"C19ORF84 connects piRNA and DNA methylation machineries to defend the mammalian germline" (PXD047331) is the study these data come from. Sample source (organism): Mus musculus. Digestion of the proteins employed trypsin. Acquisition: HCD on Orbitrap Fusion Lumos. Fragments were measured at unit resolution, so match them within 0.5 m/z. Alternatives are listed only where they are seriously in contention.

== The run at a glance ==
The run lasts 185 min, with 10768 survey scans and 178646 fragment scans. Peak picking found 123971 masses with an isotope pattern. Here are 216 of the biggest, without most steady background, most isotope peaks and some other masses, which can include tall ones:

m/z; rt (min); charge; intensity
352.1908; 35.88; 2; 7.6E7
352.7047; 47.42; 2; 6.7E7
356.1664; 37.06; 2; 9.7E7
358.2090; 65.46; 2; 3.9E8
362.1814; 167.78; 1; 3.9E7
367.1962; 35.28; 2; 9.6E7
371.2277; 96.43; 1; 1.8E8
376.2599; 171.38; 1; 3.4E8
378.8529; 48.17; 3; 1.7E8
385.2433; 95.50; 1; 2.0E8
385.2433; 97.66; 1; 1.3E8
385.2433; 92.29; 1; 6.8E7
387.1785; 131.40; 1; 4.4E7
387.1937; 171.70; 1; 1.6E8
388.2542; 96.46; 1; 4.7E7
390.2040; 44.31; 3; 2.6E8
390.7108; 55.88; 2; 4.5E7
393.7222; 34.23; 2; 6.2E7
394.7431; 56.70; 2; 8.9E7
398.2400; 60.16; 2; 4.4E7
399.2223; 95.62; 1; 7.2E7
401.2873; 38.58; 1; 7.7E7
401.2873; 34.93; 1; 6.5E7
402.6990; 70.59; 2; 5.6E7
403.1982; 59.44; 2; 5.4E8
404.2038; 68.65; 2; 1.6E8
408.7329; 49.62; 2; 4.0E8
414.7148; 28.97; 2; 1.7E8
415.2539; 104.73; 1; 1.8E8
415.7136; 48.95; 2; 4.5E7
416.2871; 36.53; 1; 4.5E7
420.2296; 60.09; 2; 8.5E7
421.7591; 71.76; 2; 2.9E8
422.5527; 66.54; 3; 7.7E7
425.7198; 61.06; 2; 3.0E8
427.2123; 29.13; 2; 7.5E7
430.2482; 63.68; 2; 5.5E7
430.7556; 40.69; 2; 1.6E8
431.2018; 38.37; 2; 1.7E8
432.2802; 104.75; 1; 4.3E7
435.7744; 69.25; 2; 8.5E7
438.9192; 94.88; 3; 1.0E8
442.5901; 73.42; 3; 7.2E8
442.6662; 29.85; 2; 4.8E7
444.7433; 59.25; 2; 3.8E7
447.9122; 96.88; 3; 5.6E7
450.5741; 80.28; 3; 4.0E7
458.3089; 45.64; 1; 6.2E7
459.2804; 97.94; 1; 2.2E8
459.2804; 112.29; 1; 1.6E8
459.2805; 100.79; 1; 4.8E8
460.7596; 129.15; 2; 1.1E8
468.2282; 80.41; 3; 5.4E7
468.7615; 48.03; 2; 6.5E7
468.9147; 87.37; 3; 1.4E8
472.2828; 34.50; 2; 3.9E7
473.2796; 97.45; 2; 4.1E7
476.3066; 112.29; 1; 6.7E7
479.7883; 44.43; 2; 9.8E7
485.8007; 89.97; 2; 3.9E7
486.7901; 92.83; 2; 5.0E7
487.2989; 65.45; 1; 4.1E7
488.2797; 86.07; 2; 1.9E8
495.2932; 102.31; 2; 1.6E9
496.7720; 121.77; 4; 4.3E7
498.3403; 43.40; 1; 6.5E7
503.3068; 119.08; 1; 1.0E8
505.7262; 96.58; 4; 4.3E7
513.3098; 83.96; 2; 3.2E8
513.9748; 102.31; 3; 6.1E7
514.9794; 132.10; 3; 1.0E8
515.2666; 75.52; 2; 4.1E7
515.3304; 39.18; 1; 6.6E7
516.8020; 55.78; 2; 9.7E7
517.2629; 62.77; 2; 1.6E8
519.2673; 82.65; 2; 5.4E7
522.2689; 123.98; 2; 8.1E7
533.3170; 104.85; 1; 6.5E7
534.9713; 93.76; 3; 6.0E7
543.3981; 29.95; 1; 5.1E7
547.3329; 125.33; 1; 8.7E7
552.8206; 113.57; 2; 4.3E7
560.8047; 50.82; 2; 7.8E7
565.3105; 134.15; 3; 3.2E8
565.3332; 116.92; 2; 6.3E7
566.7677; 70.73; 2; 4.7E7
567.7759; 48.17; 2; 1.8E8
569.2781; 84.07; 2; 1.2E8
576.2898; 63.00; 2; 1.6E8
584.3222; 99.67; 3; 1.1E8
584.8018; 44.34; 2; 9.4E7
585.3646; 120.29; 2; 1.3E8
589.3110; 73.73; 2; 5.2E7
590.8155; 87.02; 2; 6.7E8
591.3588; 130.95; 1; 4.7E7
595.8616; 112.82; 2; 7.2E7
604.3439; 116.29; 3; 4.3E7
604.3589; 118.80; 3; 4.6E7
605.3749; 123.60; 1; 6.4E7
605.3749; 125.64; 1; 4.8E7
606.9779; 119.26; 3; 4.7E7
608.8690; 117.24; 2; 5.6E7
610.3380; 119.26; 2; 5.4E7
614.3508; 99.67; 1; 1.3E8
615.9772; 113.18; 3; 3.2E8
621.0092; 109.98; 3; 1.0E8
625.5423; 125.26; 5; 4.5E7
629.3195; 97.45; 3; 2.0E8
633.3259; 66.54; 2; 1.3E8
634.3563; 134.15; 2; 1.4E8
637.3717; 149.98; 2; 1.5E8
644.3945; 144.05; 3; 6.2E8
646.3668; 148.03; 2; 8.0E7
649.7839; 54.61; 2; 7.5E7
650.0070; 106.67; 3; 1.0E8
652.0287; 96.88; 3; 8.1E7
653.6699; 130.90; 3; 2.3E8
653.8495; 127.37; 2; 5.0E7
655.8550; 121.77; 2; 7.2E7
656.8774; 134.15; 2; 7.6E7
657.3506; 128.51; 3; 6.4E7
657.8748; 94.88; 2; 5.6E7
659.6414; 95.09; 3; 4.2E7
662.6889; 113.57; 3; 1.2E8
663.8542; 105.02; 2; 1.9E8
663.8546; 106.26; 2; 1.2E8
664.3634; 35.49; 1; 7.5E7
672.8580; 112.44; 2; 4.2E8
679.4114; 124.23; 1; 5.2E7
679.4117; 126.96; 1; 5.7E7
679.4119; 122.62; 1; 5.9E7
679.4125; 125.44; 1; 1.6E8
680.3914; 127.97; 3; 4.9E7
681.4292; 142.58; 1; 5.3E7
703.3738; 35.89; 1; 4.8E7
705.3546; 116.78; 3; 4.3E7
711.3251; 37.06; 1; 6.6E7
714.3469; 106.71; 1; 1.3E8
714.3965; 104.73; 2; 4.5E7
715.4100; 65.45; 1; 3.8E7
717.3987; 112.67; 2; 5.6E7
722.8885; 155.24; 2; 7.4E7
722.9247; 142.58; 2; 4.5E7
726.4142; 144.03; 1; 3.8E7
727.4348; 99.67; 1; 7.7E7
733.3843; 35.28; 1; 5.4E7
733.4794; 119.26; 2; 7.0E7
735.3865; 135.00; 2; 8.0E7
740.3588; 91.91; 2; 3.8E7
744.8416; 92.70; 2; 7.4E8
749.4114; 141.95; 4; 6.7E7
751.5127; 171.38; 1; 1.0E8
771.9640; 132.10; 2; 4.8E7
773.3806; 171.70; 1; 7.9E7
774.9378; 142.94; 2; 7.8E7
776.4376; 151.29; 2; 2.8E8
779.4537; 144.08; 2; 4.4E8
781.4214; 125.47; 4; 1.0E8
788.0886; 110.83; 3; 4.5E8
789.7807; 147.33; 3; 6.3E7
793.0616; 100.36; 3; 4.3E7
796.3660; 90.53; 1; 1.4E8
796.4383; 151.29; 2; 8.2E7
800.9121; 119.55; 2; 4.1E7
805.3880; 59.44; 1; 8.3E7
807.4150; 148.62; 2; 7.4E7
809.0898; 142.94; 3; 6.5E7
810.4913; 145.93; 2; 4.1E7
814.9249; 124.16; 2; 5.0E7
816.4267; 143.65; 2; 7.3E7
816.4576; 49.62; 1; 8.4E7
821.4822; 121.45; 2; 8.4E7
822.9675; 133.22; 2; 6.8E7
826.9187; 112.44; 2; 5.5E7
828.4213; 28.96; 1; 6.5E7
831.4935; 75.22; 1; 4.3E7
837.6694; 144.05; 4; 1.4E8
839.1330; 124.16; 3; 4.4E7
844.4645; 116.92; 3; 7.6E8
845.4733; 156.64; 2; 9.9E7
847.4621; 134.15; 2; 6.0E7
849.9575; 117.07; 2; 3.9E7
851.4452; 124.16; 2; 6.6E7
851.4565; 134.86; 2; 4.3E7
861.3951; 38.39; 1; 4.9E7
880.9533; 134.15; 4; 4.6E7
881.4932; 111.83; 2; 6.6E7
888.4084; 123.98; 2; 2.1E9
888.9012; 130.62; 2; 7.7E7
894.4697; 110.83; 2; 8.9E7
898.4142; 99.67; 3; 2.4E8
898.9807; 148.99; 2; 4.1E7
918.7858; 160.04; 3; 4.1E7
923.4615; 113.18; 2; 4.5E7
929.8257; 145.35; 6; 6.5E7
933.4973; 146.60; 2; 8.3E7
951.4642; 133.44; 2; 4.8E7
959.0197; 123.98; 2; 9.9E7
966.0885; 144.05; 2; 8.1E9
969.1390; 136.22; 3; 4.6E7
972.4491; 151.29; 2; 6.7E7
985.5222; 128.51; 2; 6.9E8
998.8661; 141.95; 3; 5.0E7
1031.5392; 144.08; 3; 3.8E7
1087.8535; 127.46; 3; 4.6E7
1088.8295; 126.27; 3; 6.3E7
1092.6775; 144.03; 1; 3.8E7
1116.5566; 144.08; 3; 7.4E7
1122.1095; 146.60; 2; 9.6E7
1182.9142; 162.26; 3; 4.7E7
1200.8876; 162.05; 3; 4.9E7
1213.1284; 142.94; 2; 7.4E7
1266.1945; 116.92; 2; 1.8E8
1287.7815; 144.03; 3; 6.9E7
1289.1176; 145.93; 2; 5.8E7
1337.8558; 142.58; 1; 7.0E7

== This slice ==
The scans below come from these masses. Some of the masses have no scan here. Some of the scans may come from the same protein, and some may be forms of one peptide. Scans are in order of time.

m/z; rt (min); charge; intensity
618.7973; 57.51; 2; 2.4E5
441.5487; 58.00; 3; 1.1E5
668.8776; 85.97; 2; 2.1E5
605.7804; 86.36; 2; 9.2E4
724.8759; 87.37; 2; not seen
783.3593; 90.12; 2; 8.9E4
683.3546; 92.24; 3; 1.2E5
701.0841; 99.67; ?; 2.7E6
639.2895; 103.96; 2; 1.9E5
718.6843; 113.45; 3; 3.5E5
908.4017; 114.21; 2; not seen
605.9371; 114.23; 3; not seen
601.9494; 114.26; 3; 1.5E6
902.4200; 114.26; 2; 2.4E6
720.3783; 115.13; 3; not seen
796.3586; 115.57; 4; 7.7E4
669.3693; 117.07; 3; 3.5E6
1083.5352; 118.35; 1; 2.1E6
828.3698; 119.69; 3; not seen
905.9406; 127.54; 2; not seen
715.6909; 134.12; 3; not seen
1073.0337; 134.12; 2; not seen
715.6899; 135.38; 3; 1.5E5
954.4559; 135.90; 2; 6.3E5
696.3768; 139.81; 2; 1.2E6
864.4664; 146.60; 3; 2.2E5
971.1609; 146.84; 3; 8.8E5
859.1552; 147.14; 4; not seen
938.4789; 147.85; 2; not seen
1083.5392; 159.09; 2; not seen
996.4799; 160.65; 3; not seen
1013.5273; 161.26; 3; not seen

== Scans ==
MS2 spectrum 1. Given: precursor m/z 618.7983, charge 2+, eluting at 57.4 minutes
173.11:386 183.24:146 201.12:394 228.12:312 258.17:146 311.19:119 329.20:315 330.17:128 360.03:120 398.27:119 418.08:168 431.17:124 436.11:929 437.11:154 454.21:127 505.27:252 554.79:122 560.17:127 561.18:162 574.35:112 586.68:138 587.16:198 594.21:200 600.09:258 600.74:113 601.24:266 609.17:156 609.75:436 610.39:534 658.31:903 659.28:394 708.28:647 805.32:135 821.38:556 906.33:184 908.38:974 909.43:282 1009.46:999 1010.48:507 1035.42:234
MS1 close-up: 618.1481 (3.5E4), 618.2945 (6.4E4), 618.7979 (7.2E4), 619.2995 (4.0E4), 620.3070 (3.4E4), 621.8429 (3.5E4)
Marked peaks:
ion	m/z
y5	594.21
y6 +N	708.28
y7 +L	821.38
y8 +S	908.38
y9 +T	1009.46
y9^2+	505.27
y10^2+ +V	554.79
b3 +AGV	228.12
b4 +T	329.20
y2-H2O	258.17
y11-H2O^2+	574.35
b4-H2O	311.19
b5-H2O	398.27
prec-H2O^2+	609.75
y8 M+1	909.43
y9 M+1	1010.48
Match: AGVTSLNSC(cam)AEK - 0.99

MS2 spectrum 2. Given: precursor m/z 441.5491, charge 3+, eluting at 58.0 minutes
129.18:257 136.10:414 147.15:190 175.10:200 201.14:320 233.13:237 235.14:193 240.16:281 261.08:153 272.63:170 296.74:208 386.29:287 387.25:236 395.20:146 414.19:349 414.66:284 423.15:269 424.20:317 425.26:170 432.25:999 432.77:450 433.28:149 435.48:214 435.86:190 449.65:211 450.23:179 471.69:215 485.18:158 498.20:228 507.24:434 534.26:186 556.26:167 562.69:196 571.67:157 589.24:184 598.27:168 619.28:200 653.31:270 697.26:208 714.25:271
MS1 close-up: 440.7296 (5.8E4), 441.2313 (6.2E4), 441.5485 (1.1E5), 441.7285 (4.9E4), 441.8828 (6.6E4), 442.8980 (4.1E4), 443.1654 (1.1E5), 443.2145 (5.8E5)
Marked peaks:
ion	m/z
y1 +R	175.10
y3 +YM(ox)	485.18
y4 +L	598.27
y6^2+ +HY	449.65
y7^2+ +P	498.20
b2-NH3	240.16
prec-H2O^3+	435.86
imm Y	136.10
Match: QQAPHYLYM(ox)R - 0.98

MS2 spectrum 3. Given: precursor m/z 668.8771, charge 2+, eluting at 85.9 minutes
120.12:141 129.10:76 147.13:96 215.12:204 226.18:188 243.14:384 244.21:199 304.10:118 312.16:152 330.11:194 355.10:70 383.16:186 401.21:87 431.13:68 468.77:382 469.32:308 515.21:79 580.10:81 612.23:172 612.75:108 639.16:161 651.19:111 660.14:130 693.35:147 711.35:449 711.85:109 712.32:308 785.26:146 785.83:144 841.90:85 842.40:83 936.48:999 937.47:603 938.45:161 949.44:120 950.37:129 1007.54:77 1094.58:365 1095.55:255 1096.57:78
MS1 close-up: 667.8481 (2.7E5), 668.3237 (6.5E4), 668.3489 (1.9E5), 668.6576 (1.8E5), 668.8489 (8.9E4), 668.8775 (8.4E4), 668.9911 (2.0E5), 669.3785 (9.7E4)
Marked peaks:
ion	m/z
y1 +K	147.13
y5	515.21
y7 +PV	711.35
y9 +PQ	936.48
y9^2+	468.77
y10 +A	1007.54
y11 +S	1094.58
y12^2+ +E	612.23
b2 +LE	243.14
b3 +S	330.11
b4 +A	401.21
y1-H2O	129.10
y2-H2O	226.18
y7-H2O	693.35
b3-H2O	312.16
b4-H2O	383.16
a2	215.12
prec-H2O^2+	660.14
y9 M+1	937.47
y11 M+1	1095.55
Match: LESAPQPVTGLPK - 0.99

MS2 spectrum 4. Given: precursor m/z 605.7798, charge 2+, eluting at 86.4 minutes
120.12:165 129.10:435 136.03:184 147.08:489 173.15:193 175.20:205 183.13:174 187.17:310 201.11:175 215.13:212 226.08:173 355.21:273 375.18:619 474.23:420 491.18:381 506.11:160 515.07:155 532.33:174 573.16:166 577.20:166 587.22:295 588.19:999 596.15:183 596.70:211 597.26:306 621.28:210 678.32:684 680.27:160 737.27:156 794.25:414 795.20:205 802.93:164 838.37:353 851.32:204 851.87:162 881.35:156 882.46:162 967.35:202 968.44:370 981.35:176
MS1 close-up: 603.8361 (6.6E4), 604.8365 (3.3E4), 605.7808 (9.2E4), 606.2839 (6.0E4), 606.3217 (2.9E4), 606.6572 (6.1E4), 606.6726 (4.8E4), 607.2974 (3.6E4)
Marked peaks:
ion	m/z
y1 +R	175.20
y3 +SL	375.18
y4 +V	474.23
y5 +F	621.28
y6 +G	678.32
y7 +C(cam)	838.37
y8 +E	967.35
b6	737.27
y9-H2O^2+	532.33
b2-H2O	226.08
b4-H2O	515.07
b5-NH3	573.16
prec-H2O^2+	597.26
imm F	120.12
Match: ENEC(cam)GFVSLR - 0.99

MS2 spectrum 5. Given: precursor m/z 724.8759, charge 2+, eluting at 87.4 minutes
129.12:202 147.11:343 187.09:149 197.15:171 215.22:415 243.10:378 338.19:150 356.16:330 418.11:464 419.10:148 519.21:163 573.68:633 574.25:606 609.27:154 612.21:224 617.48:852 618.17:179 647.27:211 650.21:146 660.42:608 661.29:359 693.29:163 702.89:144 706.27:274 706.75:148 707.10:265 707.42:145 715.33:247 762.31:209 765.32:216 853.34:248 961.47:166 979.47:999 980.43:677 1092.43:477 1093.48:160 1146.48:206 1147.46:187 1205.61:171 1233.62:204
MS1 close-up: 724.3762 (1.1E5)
Marked peaks:
ion	m/z
y1 +K	147.11
y4 +PSS	418.11
y5 +T	519.21
y7 +AA	661.29
y8 +T	762.31
y10 +GC(cam)	979.47
y11 +L	1092.43
y12 +L	1205.61
b2 +EI	243.10
b3 +L	356.16
y1-H2O	129.12
y10-H2O	961.47
b3-H2O	338.19
a2	215.22
prec-H2O^2+	715.33
y4 M+1	419.10
y10 M+1	980.43
y11 M+1	1093.48
Match: EILLGC(cam)TAATPSSK at M+1 - 0.99

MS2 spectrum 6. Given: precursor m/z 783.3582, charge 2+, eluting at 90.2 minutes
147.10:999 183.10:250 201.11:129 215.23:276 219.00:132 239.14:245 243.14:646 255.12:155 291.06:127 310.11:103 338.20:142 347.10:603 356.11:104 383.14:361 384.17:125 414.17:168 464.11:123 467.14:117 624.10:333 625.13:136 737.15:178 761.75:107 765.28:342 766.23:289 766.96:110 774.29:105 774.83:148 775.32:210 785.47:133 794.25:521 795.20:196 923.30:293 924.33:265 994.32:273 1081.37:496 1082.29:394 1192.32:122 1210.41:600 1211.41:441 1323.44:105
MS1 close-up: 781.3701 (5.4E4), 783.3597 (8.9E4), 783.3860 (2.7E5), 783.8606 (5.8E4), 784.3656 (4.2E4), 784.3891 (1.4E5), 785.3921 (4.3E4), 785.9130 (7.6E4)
Marked peaks:
ion	m/z
y4	464.11
y5 +C(cam)	624.10
y6 +I	737.15
y7 +G	794.25
y8 +E	923.30
y9 +A	994.32
y10 +S	1081.37
y11 +E	1210.41
y12 +I	1323.44
b2 +EL	243.14
b3 +I	356.11
y11-H2O	1192.32
b3-H2O	338.20
b4-H2O	467.14
prec-H2O^2+	774.29
y5 M+1	625.13
y7 M+1	795.20
y10 M+1	1082.29
y11 M+1	1211.41
Match: ELIESAEGIC(cam)SSDR - 0.99

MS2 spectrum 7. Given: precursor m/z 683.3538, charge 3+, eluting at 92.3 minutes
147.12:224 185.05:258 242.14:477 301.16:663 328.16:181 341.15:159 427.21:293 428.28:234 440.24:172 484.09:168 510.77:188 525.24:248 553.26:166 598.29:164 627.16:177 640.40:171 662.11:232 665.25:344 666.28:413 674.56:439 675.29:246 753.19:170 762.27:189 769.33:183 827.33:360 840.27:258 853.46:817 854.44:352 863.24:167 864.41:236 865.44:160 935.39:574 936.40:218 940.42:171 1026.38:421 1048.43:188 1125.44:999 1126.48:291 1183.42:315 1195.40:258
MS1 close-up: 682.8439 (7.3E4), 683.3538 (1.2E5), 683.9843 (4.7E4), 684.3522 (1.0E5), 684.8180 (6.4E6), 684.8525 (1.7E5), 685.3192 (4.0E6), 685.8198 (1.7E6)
Marked peaks:
ion	m/z
y1 +K	147.12
y3 +PG	301.16
y6^2+ +QII	328.16
y8 +PT	853.46
y8^2+	427.21
b8	935.39
b9 +L	1048.43
b9^2+	525.24
b10 +M(ox)	1195.40
b10^2+	598.29
b6-NH3	675.29
y8 M+1	854.44
b8 M+1	936.40
Match: SQIHEPENLM(ox)PTQIIPGK - 0.90

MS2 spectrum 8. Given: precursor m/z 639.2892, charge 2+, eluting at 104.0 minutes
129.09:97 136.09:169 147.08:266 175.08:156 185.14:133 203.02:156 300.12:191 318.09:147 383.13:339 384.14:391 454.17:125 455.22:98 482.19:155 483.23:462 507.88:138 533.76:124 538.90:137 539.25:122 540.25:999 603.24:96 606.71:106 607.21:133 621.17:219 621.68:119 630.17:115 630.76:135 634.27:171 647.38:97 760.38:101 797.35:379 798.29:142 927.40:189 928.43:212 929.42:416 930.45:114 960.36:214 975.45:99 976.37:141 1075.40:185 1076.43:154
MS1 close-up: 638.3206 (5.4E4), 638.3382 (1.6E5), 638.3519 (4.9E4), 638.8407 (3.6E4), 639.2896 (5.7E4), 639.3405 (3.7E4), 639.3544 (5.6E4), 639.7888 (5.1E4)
Marked peaks:
ion	m/z
y1 +K	147.08
y5	634.27
y6 +Y	797.35
y7 +Y	960.36
y8 +D	1075.40
b2 +DS	203.02
b3 +D	318.09
y1-H2O	129.09
b2-H2O	185.14
b3-H2O	300.12
a2	175.08
prec-H2O^2+	630.17
imm Y	136.09
y6 M+1	798.29
y8 M+1	1076.43
Match: DSDYYNM(ox)LLK - 0.90

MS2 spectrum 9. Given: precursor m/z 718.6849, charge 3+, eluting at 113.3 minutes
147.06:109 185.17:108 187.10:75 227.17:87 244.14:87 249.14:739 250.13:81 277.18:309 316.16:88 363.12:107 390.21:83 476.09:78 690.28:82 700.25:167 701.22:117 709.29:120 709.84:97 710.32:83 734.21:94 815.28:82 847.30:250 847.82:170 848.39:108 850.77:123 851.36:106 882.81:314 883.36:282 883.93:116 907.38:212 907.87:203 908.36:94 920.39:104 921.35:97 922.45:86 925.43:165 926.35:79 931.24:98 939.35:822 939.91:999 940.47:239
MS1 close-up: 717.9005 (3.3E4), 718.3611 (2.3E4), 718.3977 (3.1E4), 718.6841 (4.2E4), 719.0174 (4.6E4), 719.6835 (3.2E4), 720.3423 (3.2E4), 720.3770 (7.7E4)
Marked peaks:
ion	m/z
y1 +K	147.06
y3 +SE	363.12
y4 +I	476.09
y12^2+	734.21
y14^2+ +NI	847.30
y15^2+ +A	882.81
y16^2+ +L	939.35
b2 +YI	277.18
b3 +L	390.21
a2	249.14
Match: YILANIGDHFC(cam)QM(ox)VISEK - 0.99

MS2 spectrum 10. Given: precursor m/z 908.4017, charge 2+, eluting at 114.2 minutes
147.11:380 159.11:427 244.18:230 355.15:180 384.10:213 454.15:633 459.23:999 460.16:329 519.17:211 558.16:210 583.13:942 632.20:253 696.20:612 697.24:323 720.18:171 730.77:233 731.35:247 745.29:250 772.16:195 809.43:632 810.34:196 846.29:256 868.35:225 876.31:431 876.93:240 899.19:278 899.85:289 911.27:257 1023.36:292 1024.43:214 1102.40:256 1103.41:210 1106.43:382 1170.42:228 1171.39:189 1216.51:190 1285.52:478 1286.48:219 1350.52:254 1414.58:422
Marked peaks:
ion	m/z
y1 +K	147.11
y3 +C(cam)M(ox)	454.15
y4 +E	583.13
y5 +L	696.20
y6 +L	809.43
y8 +LT	1023.36
y9 +M(ox)	1170.42
y10 +D	1285.52
y11 +E	1414.58
b3-H2O	384.10
b9-H2O	1102.40
b10-NH3	1216.51
prec-H2O^2+	899.19
y5 M+1	697.24
y6 M+1	810.34
y8 M+1	1024.43
y9 M+1	1171.39
y10 M+1	1286.48
Match: WSQEDM(ox)LTLLEC(cam)M(ox)K - 0.99

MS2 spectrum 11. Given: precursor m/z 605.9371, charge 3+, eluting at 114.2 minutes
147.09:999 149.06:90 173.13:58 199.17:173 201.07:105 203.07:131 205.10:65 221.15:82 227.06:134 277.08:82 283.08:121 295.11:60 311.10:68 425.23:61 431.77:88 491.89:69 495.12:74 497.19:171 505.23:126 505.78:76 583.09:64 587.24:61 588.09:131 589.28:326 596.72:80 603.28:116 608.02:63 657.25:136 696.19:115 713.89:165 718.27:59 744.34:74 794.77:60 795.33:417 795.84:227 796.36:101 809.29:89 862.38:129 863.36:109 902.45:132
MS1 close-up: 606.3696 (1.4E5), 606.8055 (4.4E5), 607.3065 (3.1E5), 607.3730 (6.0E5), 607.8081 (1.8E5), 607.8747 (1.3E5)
The same neutral mass as scan 10, at another charge and at about the same time. Shared peaks include that scan's y1, y4, y5 and y6.
Marked peaks:
ion	m/z
y1 +K	147.09
y4 +EC(cam)M(ox)	583.09
y5 +L	696.19
y6 +L	809.29
y2-NH3	277.08
b8-H2O^2+	495.12
Match: WSQEDM(ox)LTLLEC(cam)M(ox)K - 0.90

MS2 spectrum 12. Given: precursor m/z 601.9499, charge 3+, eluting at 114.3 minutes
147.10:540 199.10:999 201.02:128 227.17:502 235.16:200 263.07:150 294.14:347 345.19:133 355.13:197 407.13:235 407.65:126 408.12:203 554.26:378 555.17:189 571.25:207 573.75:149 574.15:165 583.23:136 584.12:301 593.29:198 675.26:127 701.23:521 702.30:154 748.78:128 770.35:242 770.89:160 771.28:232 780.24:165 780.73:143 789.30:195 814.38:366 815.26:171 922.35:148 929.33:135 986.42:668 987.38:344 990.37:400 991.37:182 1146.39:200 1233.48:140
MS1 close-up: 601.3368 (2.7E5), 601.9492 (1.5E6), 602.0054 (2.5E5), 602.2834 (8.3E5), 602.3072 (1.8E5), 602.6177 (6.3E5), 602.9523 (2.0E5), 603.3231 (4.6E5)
Marked peaks:
ion	m/z
y1 +K	147.10
y2 +M(ox)	294.14
y3 +L	407.13
y4 +F	554.26
y5 +M(ox)	701.23
y6 +L	814.38
y6^2+	407.65
y7 +D	929.33
y8 +G	986.42
y9 +C(cam)	1146.39
y9^2+	574.15
y10 +S	1233.48
y11^2+ +D	675.26
y14^2+ +GAT	789.30
b2 +II	227.17
b4 +GA	355.13
b6 +TD	571.25
b10	990.37
y14-H2O^2+	780.24
a2	199.10
y5 M+1	702.30
y6 M+1	815.26
y8 M+1	987.38
b10 M+1	991.37
Match: IIGATDSC(cam)GDLM(ox)FLM(ox)K - 0.99

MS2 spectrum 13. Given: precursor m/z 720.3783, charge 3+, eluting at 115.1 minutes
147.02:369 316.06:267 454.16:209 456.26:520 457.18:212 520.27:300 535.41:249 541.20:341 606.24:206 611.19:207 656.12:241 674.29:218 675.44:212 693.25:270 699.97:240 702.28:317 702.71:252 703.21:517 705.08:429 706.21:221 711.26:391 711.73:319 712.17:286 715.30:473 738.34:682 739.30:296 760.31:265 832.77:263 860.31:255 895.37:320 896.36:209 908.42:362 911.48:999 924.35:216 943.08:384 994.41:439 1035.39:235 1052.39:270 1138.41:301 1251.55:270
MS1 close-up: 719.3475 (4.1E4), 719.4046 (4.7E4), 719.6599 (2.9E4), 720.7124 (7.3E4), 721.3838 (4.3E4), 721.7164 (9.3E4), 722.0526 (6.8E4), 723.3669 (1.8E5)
Marked peaks:
ion	m/z
y1 +K	147.02
y6	738.34
y7 +W	924.35
y8 +Q	1052.39
b5	541.20
b8 +PEQ	895.37
b9 +V	994.41
b12^2+ +IQW	711.26
b13^2+ +P	760.31
y8-NH3	1035.39
b12-H2O^2+	702.28
y6 M+1	739.30
b8 M+1	896.36
Match: KSPEVPEQVIQWPAIM(ox)YK - 0.99

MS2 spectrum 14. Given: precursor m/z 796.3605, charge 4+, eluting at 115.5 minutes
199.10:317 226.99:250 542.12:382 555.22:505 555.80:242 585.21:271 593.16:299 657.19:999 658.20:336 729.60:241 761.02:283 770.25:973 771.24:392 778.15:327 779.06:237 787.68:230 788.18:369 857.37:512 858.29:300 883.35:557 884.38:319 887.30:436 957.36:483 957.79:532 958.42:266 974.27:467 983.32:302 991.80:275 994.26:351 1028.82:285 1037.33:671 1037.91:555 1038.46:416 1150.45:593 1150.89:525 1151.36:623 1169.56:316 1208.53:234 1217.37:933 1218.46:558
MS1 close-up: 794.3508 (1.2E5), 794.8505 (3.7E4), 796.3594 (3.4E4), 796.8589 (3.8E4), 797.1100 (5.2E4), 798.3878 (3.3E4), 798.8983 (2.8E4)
Marked peaks:
ion	m/z
y5	657.19
y6 +I	770.25
y7 +L	883.35
y9^2+ +PE	555.22
y16^2+	983.32
y18^3+ +WE	761.02
b10	1217.37
b16^2+	957.79
b17^2+ +C(cam)	1037.33
b19^2+ +PE	1150.45
b17-NH3^2+ or b17-H2O^2+	1028.82
y5 M+1	658.20
y6 M+1	771.24
y7 M+1	884.38
b10 M+1	1218.46
Match: GFSEEHNTWEPEKNLDC(cam)PELISEFM(ox)K - 0.90

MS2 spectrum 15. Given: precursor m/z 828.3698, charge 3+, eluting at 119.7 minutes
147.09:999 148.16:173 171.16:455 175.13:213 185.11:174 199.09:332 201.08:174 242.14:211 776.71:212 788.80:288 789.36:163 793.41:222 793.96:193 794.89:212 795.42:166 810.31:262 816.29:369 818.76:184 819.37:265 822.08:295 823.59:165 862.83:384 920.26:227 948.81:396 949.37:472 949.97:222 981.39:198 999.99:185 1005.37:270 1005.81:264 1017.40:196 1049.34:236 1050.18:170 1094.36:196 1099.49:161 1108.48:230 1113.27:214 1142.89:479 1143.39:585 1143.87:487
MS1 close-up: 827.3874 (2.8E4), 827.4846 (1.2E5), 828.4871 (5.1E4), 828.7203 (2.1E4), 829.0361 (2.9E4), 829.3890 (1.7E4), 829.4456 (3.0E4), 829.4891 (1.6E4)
Marked peaks:
ion	m/z
y1 +R	175.13
y6	823.59
y11^2+	776.71
y13^2+ +GD	862.83
y15^2+ +GN(deam)	949.37
y16^2+ +L	1005.37
y17^2+ +S	1049.34
y19^2+ +ST	1143.39
y20^3+ +V	795.42
b2 +VV	199.09
b9	816.29
a2	171.16
y14^2+ or y7-H2O	920.26
y18^2+ or b11-H2O	1099.49
Match: VVSTSLGN(deam)GDWHQYDDIIC(cam)M(ox)R - 0.98

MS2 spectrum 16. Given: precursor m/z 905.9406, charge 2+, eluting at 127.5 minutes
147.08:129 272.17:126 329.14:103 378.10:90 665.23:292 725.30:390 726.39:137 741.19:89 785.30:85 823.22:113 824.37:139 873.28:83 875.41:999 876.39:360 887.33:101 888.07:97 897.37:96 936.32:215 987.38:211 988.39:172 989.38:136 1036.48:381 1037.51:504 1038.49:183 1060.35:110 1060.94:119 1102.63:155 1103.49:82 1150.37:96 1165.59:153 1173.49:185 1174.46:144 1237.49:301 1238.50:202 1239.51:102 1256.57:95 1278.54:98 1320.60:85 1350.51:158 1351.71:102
Marked peaks:
ion	m/z
y5	665.23
y7 +PL	875.41
y9 +NI	1102.63
y10 +A	1173.49
y11 +M(ox)	1320.60
b3 +FDD	378.10
b7	823.22
b8 +I	936.32
y7 M+1	876.39
y9 M+1	1103.49
y10 M+1	1174.46
Match: FDDLM(ox)ANIPLPEYTR - 0.99

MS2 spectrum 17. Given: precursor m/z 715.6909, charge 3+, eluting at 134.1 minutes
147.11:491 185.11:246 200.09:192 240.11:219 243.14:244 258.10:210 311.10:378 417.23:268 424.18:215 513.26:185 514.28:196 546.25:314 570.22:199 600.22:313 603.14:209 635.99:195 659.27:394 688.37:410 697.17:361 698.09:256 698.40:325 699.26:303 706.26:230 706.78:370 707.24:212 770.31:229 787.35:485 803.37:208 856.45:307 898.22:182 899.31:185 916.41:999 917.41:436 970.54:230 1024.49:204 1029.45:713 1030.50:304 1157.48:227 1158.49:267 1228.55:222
Marked peaks:
ion	m/z
y3 +LER	417.23
y4 +E	546.25
y5 +L	659.27
y6 +Q	787.35
y7 +E	916.41
y8 +L	1029.45
y9 +Q	1157.48
y10 +A	1228.55
y11^2+ +M(ox)	688.37
b2 +EQ	258.10
b5 +ALQ	570.22
b7 +EA	770.31
b2-H2O	240.11
b3-H2O	311.10
b4-H2O	424.18
b8-H2O or y7-NH3	899.31
y8 M+1	1030.50
Match: EQALQEAM(ox)AQLEQLELER - 0.99

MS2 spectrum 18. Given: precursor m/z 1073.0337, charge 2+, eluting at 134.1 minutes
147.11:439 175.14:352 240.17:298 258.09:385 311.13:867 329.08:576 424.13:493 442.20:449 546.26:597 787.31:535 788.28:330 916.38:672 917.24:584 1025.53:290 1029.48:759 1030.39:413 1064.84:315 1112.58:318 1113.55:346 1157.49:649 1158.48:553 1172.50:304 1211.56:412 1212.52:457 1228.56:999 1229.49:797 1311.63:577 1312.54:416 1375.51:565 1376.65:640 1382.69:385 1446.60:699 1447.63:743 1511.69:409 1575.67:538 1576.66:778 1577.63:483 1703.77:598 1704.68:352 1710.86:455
The same neutral mass as scan 17, in a different charge state and at about the same time. Shared peaks include that scan's b2, y4, y6, y7, y8, y9 and y10.
Marked peaks:
ion	m/z
y1 +R	175.14
y4 +ELE	546.26
y6 +QL	787.31
y7 +E	916.38
y8 +L	1029.48
y9 +Q	1157.49
y10 +A	1228.56
y11 +M(ox)	1375.51
y12 +A	1446.60
y13 +E	1575.67
y14 +Q	1703.77
b2 +EQ	258.09
b3 +A	329.08
b4 +L	442.20
b2-H2O	240.17
b3-H2O	311.13
b4-H2O	424.13
y10-NH3 or b11-H2O	1211.56
y6 M+1	788.28
y8 M+1	1030.39
y9 M+1	1158.48
y12 M+1	1447.63
y14 M+1	1704.68
Match: EQALQEAM(ox)AQLEQLELER - 0.99

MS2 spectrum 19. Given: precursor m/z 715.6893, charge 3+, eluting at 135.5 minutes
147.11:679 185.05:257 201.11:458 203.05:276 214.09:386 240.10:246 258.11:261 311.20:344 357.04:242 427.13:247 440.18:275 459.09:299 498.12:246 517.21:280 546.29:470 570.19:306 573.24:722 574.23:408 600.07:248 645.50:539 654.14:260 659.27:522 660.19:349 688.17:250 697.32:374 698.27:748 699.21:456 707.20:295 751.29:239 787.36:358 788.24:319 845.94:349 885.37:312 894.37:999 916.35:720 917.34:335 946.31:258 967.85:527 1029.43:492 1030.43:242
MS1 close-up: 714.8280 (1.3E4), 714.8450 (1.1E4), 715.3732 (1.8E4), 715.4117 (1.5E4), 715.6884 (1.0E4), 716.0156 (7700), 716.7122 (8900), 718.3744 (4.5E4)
Same precursor as scan 17. The peaks in common include scan 17's b2, b5, y4, y5, y6, y7, y8 and y11^2+.
Marked peaks:
ion	m/z
y4	546.29
y5 +L	659.27
y6 +Q	787.36
y7 +E	916.35
y8 +L	1029.43
y11^2+ +M(ox)AQ	688.17
b2 +EQ	258.11
b5 +ALQ	570.19
b2-H2O	240.10
b8^2+ or y7^2+	459.09
y8 M+1	1030.43
Match: EQALQEAM(ox)AQLEQLELER - 0.99

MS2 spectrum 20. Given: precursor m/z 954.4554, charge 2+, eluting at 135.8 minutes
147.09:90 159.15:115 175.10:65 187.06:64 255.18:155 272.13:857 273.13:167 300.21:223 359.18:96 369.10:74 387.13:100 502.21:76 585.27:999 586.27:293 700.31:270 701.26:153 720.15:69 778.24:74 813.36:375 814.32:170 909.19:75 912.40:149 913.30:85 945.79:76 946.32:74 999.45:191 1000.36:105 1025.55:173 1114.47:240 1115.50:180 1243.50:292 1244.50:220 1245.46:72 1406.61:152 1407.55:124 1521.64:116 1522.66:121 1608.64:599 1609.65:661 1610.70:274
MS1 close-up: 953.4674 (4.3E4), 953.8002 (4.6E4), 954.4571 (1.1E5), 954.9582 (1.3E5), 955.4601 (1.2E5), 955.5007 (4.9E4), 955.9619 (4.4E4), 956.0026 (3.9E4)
Marked peaks:
ion	m/z
y1 +R	175.10
y3 +AL	359.18
y5 +PE	585.27
y6 +D	700.31
y7 +L	813.36
y8 +V	912.40
y9 +S	999.45
y10 +D	1114.47
y11 +E	1243.50
y12 +Y	1406.61
y13 +D	1521.64
y14 +S	1608.64
b2 +WI	300.21
b3 +S	387.13
b4 +D	502.21
b7 +YED	909.19
b3-H2O	369.10
a2	272.13
prec-NH3^2+	946.32
y5 M+1	586.27
y6 M+1	701.26
y7 M+1	814.32
y8 M+1	913.30
y9 M+1	1000.36
y10 M+1	1115.50
y11 M+1	1244.50
y12 M+1	1407.55
y13 M+1	1522.66
y14 M+1	1609.65
Match: WISDYEDSVLDPEALR - 0.99

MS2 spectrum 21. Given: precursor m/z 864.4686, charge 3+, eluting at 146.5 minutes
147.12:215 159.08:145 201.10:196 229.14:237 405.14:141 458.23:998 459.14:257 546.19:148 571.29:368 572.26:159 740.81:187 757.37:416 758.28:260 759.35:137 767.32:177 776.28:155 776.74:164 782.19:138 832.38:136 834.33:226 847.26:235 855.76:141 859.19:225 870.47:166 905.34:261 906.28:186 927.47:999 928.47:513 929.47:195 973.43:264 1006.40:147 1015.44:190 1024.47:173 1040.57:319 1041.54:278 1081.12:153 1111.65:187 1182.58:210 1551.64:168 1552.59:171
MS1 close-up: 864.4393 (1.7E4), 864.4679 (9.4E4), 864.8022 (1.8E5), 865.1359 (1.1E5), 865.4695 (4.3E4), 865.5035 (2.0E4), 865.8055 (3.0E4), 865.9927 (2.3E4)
Marked peaks:
ion	m/z
y1 +K	147.12
y4 +PLT	458.23
y5 +L	571.29
y6 +W	757.37
y7 +L	870.47
y8 +G	927.47
y9 +I	1040.57
y10 +A	1111.65
y17^2+	973.43
y21^2+	1182.58
b2 +VE	229.14
b5 +GFL	546.19
b13^2+	740.81
b14 +A	1551.64
b14^2+	776.74
b14-H2O^2+	767.32
a2	201.10
a4	405.14
imm W	159.08
y4 M+1	459.14
y5 M+1	572.26
y6 M+1	758.28
y8 M+1	928.47
b14 M+1	1552.59
Match: VEGFLTPNKYDSEAIGLWLPLTK - 0.90

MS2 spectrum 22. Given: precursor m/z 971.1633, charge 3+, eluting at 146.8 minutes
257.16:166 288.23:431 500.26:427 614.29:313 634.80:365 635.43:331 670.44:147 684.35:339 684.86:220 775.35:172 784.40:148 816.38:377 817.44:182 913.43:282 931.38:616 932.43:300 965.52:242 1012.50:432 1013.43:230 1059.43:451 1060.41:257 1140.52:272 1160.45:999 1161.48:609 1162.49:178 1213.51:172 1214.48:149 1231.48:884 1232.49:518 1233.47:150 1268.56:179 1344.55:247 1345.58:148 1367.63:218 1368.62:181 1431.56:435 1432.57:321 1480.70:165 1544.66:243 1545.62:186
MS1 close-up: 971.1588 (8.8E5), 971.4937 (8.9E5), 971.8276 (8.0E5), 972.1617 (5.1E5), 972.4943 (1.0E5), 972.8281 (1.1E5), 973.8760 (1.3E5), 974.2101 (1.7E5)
Marked peaks:
ion	m/z
y2 +LR	288.23
y4 +PD	500.26
y5 +N	614.29
y7 +SD	816.38
y8 +D	931.38
y9 +Q	1059.43
y10 +T	1160.45
y11 +A	1231.48
y12 +L	1344.55
y13 +S	1431.56
y14 +L	1544.66
b8	913.43
b9 +V	1012.50
b10 +Q	1140.52
b11 +Q	1268.56
b11^2+	634.80
b12 +V	1367.63
b12^2+	684.35
b13 +L	1480.70
b14^2+ +S	784.40
y11-H2O	1213.51
b14-H2O^2+	775.35
prec-H2O^3+	965.52
y7 M+1	817.44
y8 M+1	932.43
b9 M+1	1013.43
y9 M+1	1060.41
y10 M+1	1161.48
y11 M+1	1232.49
y12 M+1	1345.58
b12 M+1	1368.62
y13 M+1	1432.57
y14 M+1	1545.62
Match: KPSETQELVQQVLSLATQDSDNPDLR - 0.99

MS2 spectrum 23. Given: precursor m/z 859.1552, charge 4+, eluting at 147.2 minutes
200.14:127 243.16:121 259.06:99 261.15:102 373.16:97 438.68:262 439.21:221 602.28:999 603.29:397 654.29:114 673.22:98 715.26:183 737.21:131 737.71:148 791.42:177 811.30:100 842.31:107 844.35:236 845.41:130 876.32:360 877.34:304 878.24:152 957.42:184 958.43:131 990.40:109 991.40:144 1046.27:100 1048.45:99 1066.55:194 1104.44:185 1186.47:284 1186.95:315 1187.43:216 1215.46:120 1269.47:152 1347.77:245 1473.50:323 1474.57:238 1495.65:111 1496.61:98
Marked peaks:
ion	m/z
y8	876.32
y8^2+	438.68
y9 +D	991.40
y10 +G	1048.45
y21^2+	1186.47
y21^3+	791.42
y26^2+	1473.50
a2	200.14
Match: NLM(ox)NTDC(cam)VVPDWLHDIILGYGDPSSAHYSK - 0.60

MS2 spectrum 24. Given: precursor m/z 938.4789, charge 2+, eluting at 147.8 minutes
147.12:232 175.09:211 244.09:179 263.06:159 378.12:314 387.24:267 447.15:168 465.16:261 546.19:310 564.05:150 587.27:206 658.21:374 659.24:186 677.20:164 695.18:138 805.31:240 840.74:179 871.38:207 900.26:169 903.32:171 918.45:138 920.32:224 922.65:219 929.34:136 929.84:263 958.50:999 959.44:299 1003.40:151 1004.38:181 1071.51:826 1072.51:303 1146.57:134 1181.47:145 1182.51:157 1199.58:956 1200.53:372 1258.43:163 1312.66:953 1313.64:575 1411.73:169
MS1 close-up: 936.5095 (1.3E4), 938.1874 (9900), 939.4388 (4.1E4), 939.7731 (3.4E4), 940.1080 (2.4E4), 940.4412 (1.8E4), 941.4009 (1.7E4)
Marked peaks:
ion	m/z
y1 +R	175.09
y3 +LV	387.24
y5 +AE	587.27
y6 +A	658.21
y8 +NV	871.38
y9 +S	958.50
y10 +L	1071.51
y11 +Q	1199.58
y12 +L	1312.66
y13 +V	1411.73
b2 +M(ox)D	263.06
b3 +D	378.12
b4 +S	465.16
b5 +V	564.05
b6 +L	677.20
b7 +Q	805.31
b8 +L	918.45
y11-NH3	1182.51
b4-H2O	447.15
b5-H2O	546.19
prec-H2O^2+	929.34
y9 M+1	959.44
y10 M+1	1072.51
y11 M+1	1200.53
y12 M+1	1313.64
Match: M(ox)DDSVLQLSNVAAELVR - 0.99

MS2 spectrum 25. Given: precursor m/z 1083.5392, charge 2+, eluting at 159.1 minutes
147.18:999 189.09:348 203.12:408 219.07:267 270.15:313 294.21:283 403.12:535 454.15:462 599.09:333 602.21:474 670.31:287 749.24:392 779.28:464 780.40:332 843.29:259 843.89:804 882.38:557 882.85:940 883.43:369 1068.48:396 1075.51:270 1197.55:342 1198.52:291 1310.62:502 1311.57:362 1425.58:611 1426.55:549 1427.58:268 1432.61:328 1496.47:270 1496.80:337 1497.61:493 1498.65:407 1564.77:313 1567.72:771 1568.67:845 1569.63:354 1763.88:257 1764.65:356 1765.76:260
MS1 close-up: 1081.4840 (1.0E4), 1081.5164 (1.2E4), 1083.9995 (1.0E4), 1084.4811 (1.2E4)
Marked peaks:
ion	m/z
y1 +K	147.18
y2 +F	294.21
y7	779.28
y10 +M(ox)AA	1068.48
y11 +E	1197.55
y12 +L	1310.62
y13 +D	1425.58
y14 +A	1496.80
y14^2+	749.24
y15 +A	1567.72
y17 +PV	1763.88
y17^2+	882.85
b2 +TS	189.09
b4 +VD	403.12
b7 +PVA	670.31
b3-H2O	270.15
y11^2+ or b6	599.09
prec-NH3^2+	1075.51
y11 M+1	1198.52
y12 M+1	1311.57
y13 M+1	1426.55
y15 M+1	1568.67
Match: TSVDPVAADLEM(ox)AAGLSDIFK - 0.99

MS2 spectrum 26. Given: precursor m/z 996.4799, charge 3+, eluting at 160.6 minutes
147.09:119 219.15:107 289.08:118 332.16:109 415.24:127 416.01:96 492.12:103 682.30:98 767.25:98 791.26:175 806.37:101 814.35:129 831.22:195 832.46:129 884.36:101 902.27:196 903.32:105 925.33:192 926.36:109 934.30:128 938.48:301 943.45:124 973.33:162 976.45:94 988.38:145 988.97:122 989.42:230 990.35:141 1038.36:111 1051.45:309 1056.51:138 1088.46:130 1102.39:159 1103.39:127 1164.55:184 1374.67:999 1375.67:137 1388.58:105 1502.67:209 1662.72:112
Marked peaks:
ion	m/z
y6	831.22
y7 +A	902.27
y8 +S	989.42
y9 +L	1102.39
b4	415.24
b8	814.35
b13	1388.58
b18^2+	943.45
y7-H2O	884.36
y14-H2O^2+	791.26
b7-H2O	682.30
b18-H2O^2+	934.30
y7 M+1	903.32
y8 M+1	990.35
y9 M+1	1103.39
Match: LVDSVSVNPSETC(cam)VIADVLSASQM(ox)FM(ox)R - 0.90

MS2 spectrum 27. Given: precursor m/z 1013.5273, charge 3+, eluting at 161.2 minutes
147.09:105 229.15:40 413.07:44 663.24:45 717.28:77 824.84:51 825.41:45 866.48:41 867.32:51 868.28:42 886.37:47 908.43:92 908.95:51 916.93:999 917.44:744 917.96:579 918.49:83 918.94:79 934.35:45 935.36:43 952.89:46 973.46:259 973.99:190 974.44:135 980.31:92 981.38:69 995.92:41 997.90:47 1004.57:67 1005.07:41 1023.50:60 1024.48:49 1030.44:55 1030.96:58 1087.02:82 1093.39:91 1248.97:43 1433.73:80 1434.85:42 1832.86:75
Marked peaks:
ion	m/z
y8	886.37
y9 +H	1023.50
y13	1433.73
y13^2+	717.28
y16^2+ +AGS	824.84
y18 +PS	1832.86
y18^2+	917.44
y19^2+ +I	973.46
y20^2+ +L	1030.44
y21^2+ +L	1087.02
b2 +DL	229.15
b7	867.32
b8 +L	980.31
b9 +L	1093.39
b4-H2O	413.07
y18-NH3^2+ or y18-H2O^2+	908.43
b8 M+1	981.38
y9 M+1	1024.48
y13 M+1	1434.85
Match: DLDSLC(cam)YLLIPSAGSPEALHSDLSPVLR - 0.90

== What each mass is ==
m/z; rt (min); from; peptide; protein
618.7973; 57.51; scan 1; AGVTSLNSC(cam)AEK; Kdm3a
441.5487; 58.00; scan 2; QQAPHYLYM(ox)R; Rrp7a
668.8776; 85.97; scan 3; LESAPQPVTGLPK; Kdm3a
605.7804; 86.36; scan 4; ENEC(cam)GFVSLR; Rnf213
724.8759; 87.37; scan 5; EILLGC(cam)TAATPSSK at M+1; Kdm3a
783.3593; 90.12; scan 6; ELIESAEGIC(cam)SSDR; Rnf213
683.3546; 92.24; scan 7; SQIHEPENLM(ox)PTQIIPGK; Kdm3a
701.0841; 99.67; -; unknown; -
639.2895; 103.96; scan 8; DSDYYNM(ox)LLK; Ap2b1
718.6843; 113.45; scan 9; YILANIGDHFC(cam)QM(ox)VISEK; Kdm3a
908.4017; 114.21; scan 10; WSQEDM(ox)LTLLEC(cam)M(ox)K; Ubtf
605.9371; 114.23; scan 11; WSQEDM(ox)LTLLEC(cam)M(ox)K; Ubtf
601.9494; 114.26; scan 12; IIGATDSC(cam)GDLM(ox)FLM(ox)K; Cbx5
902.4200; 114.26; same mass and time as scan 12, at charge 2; IIGATDSC(cam)GDLM(ox)FLM(ox)K; Cbx5
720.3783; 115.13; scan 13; KSPEVPEQVIQWPAIM(ox)YK; Kdm3a
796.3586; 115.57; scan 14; GFSEEHNTWEPEKNLDC(cam)PELISEFM(ox)K; Cbx5
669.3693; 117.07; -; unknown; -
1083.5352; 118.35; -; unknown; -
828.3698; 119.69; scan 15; VVSTSLGN(deam)GDWHQYDDIIC(cam)M(ox)R; Rnf213
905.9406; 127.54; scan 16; FDDLM(ox)ANIPLPEYTR; Kdm3a
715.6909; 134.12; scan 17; EQALQEAM(ox)AQLEQLELER; Swap70
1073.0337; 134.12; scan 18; EQALQEAM(ox)AQLEQLELER; Swap70
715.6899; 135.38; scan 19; EQALQEAM(ox)AQLEQLELER; Swap70
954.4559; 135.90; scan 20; WISDYEDSVLDPEALR; Rrp7a
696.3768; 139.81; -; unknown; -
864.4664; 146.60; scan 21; VEGFLTPNKYDSEAIGLWLPLTK; Kdm3a
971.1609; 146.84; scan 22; KPSETQELVQQVLSLATQDSDNPDLR; Ap2b1
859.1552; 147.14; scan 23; NLM(ox)NTDC(cam)VVPDWLHDIILGYGDPSSAHYSK (uncertain); Aqr, if the peptide is right
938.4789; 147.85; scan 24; M(ox)DDSVLQLSNVAAELVR; Snx33
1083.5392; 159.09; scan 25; TSVDPVAADLEM(ox)AAGLSDIFK; Ccdc127
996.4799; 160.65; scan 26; LVDSVSVNPSETC(cam)VIADVLSASQM(ox)FM(ox)R; Rnf213
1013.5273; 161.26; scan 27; DLDSLC(cam)YLLIPSAGSPEALHSDLSPVLR; Rnf213

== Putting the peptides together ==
- Scans 1, 3, 5, 7, 9, 13, 16 and 21: 8 peptides of Lysine-specific demethylase 3A (Kdm3a, Q6PCM1). These scans cover residues 100-117, 299-312, 404-416, 459-470, 586-608, 620-637, 712-729 and 1064-1078 of its 1323 residues.
- Scans 2 and 20: 2 peptides of Ribosomal RNA-processing protein 7 homolog A (Rrp7a, Q9D1C9). These scans cover residues 34-43 and 155-170 of its 280 residues.
- Scans 4, 6, 15, 26 and 27: 5 peptides of E3 ubiquitin-protein ligase RNF213 (Rnf213, E9Q555). These scans cover residues 454-474, 613-640, 2562-2588, 2591-2600 and 2870-2883 of its 5148 residues.
- Scans 8 and 22: 2 peptides of AP-2 complex subunit beta (Ap2b1, Q9DBG3). These scans cover residues 273-282 and 495-520 of its 937 residues.
- Scans 12 and 14: 2 peptides of Chromobox protein homolog 5 (Cbx5, Q61686). These scans cover residues 43-68 and 126-141 of its 191 residues.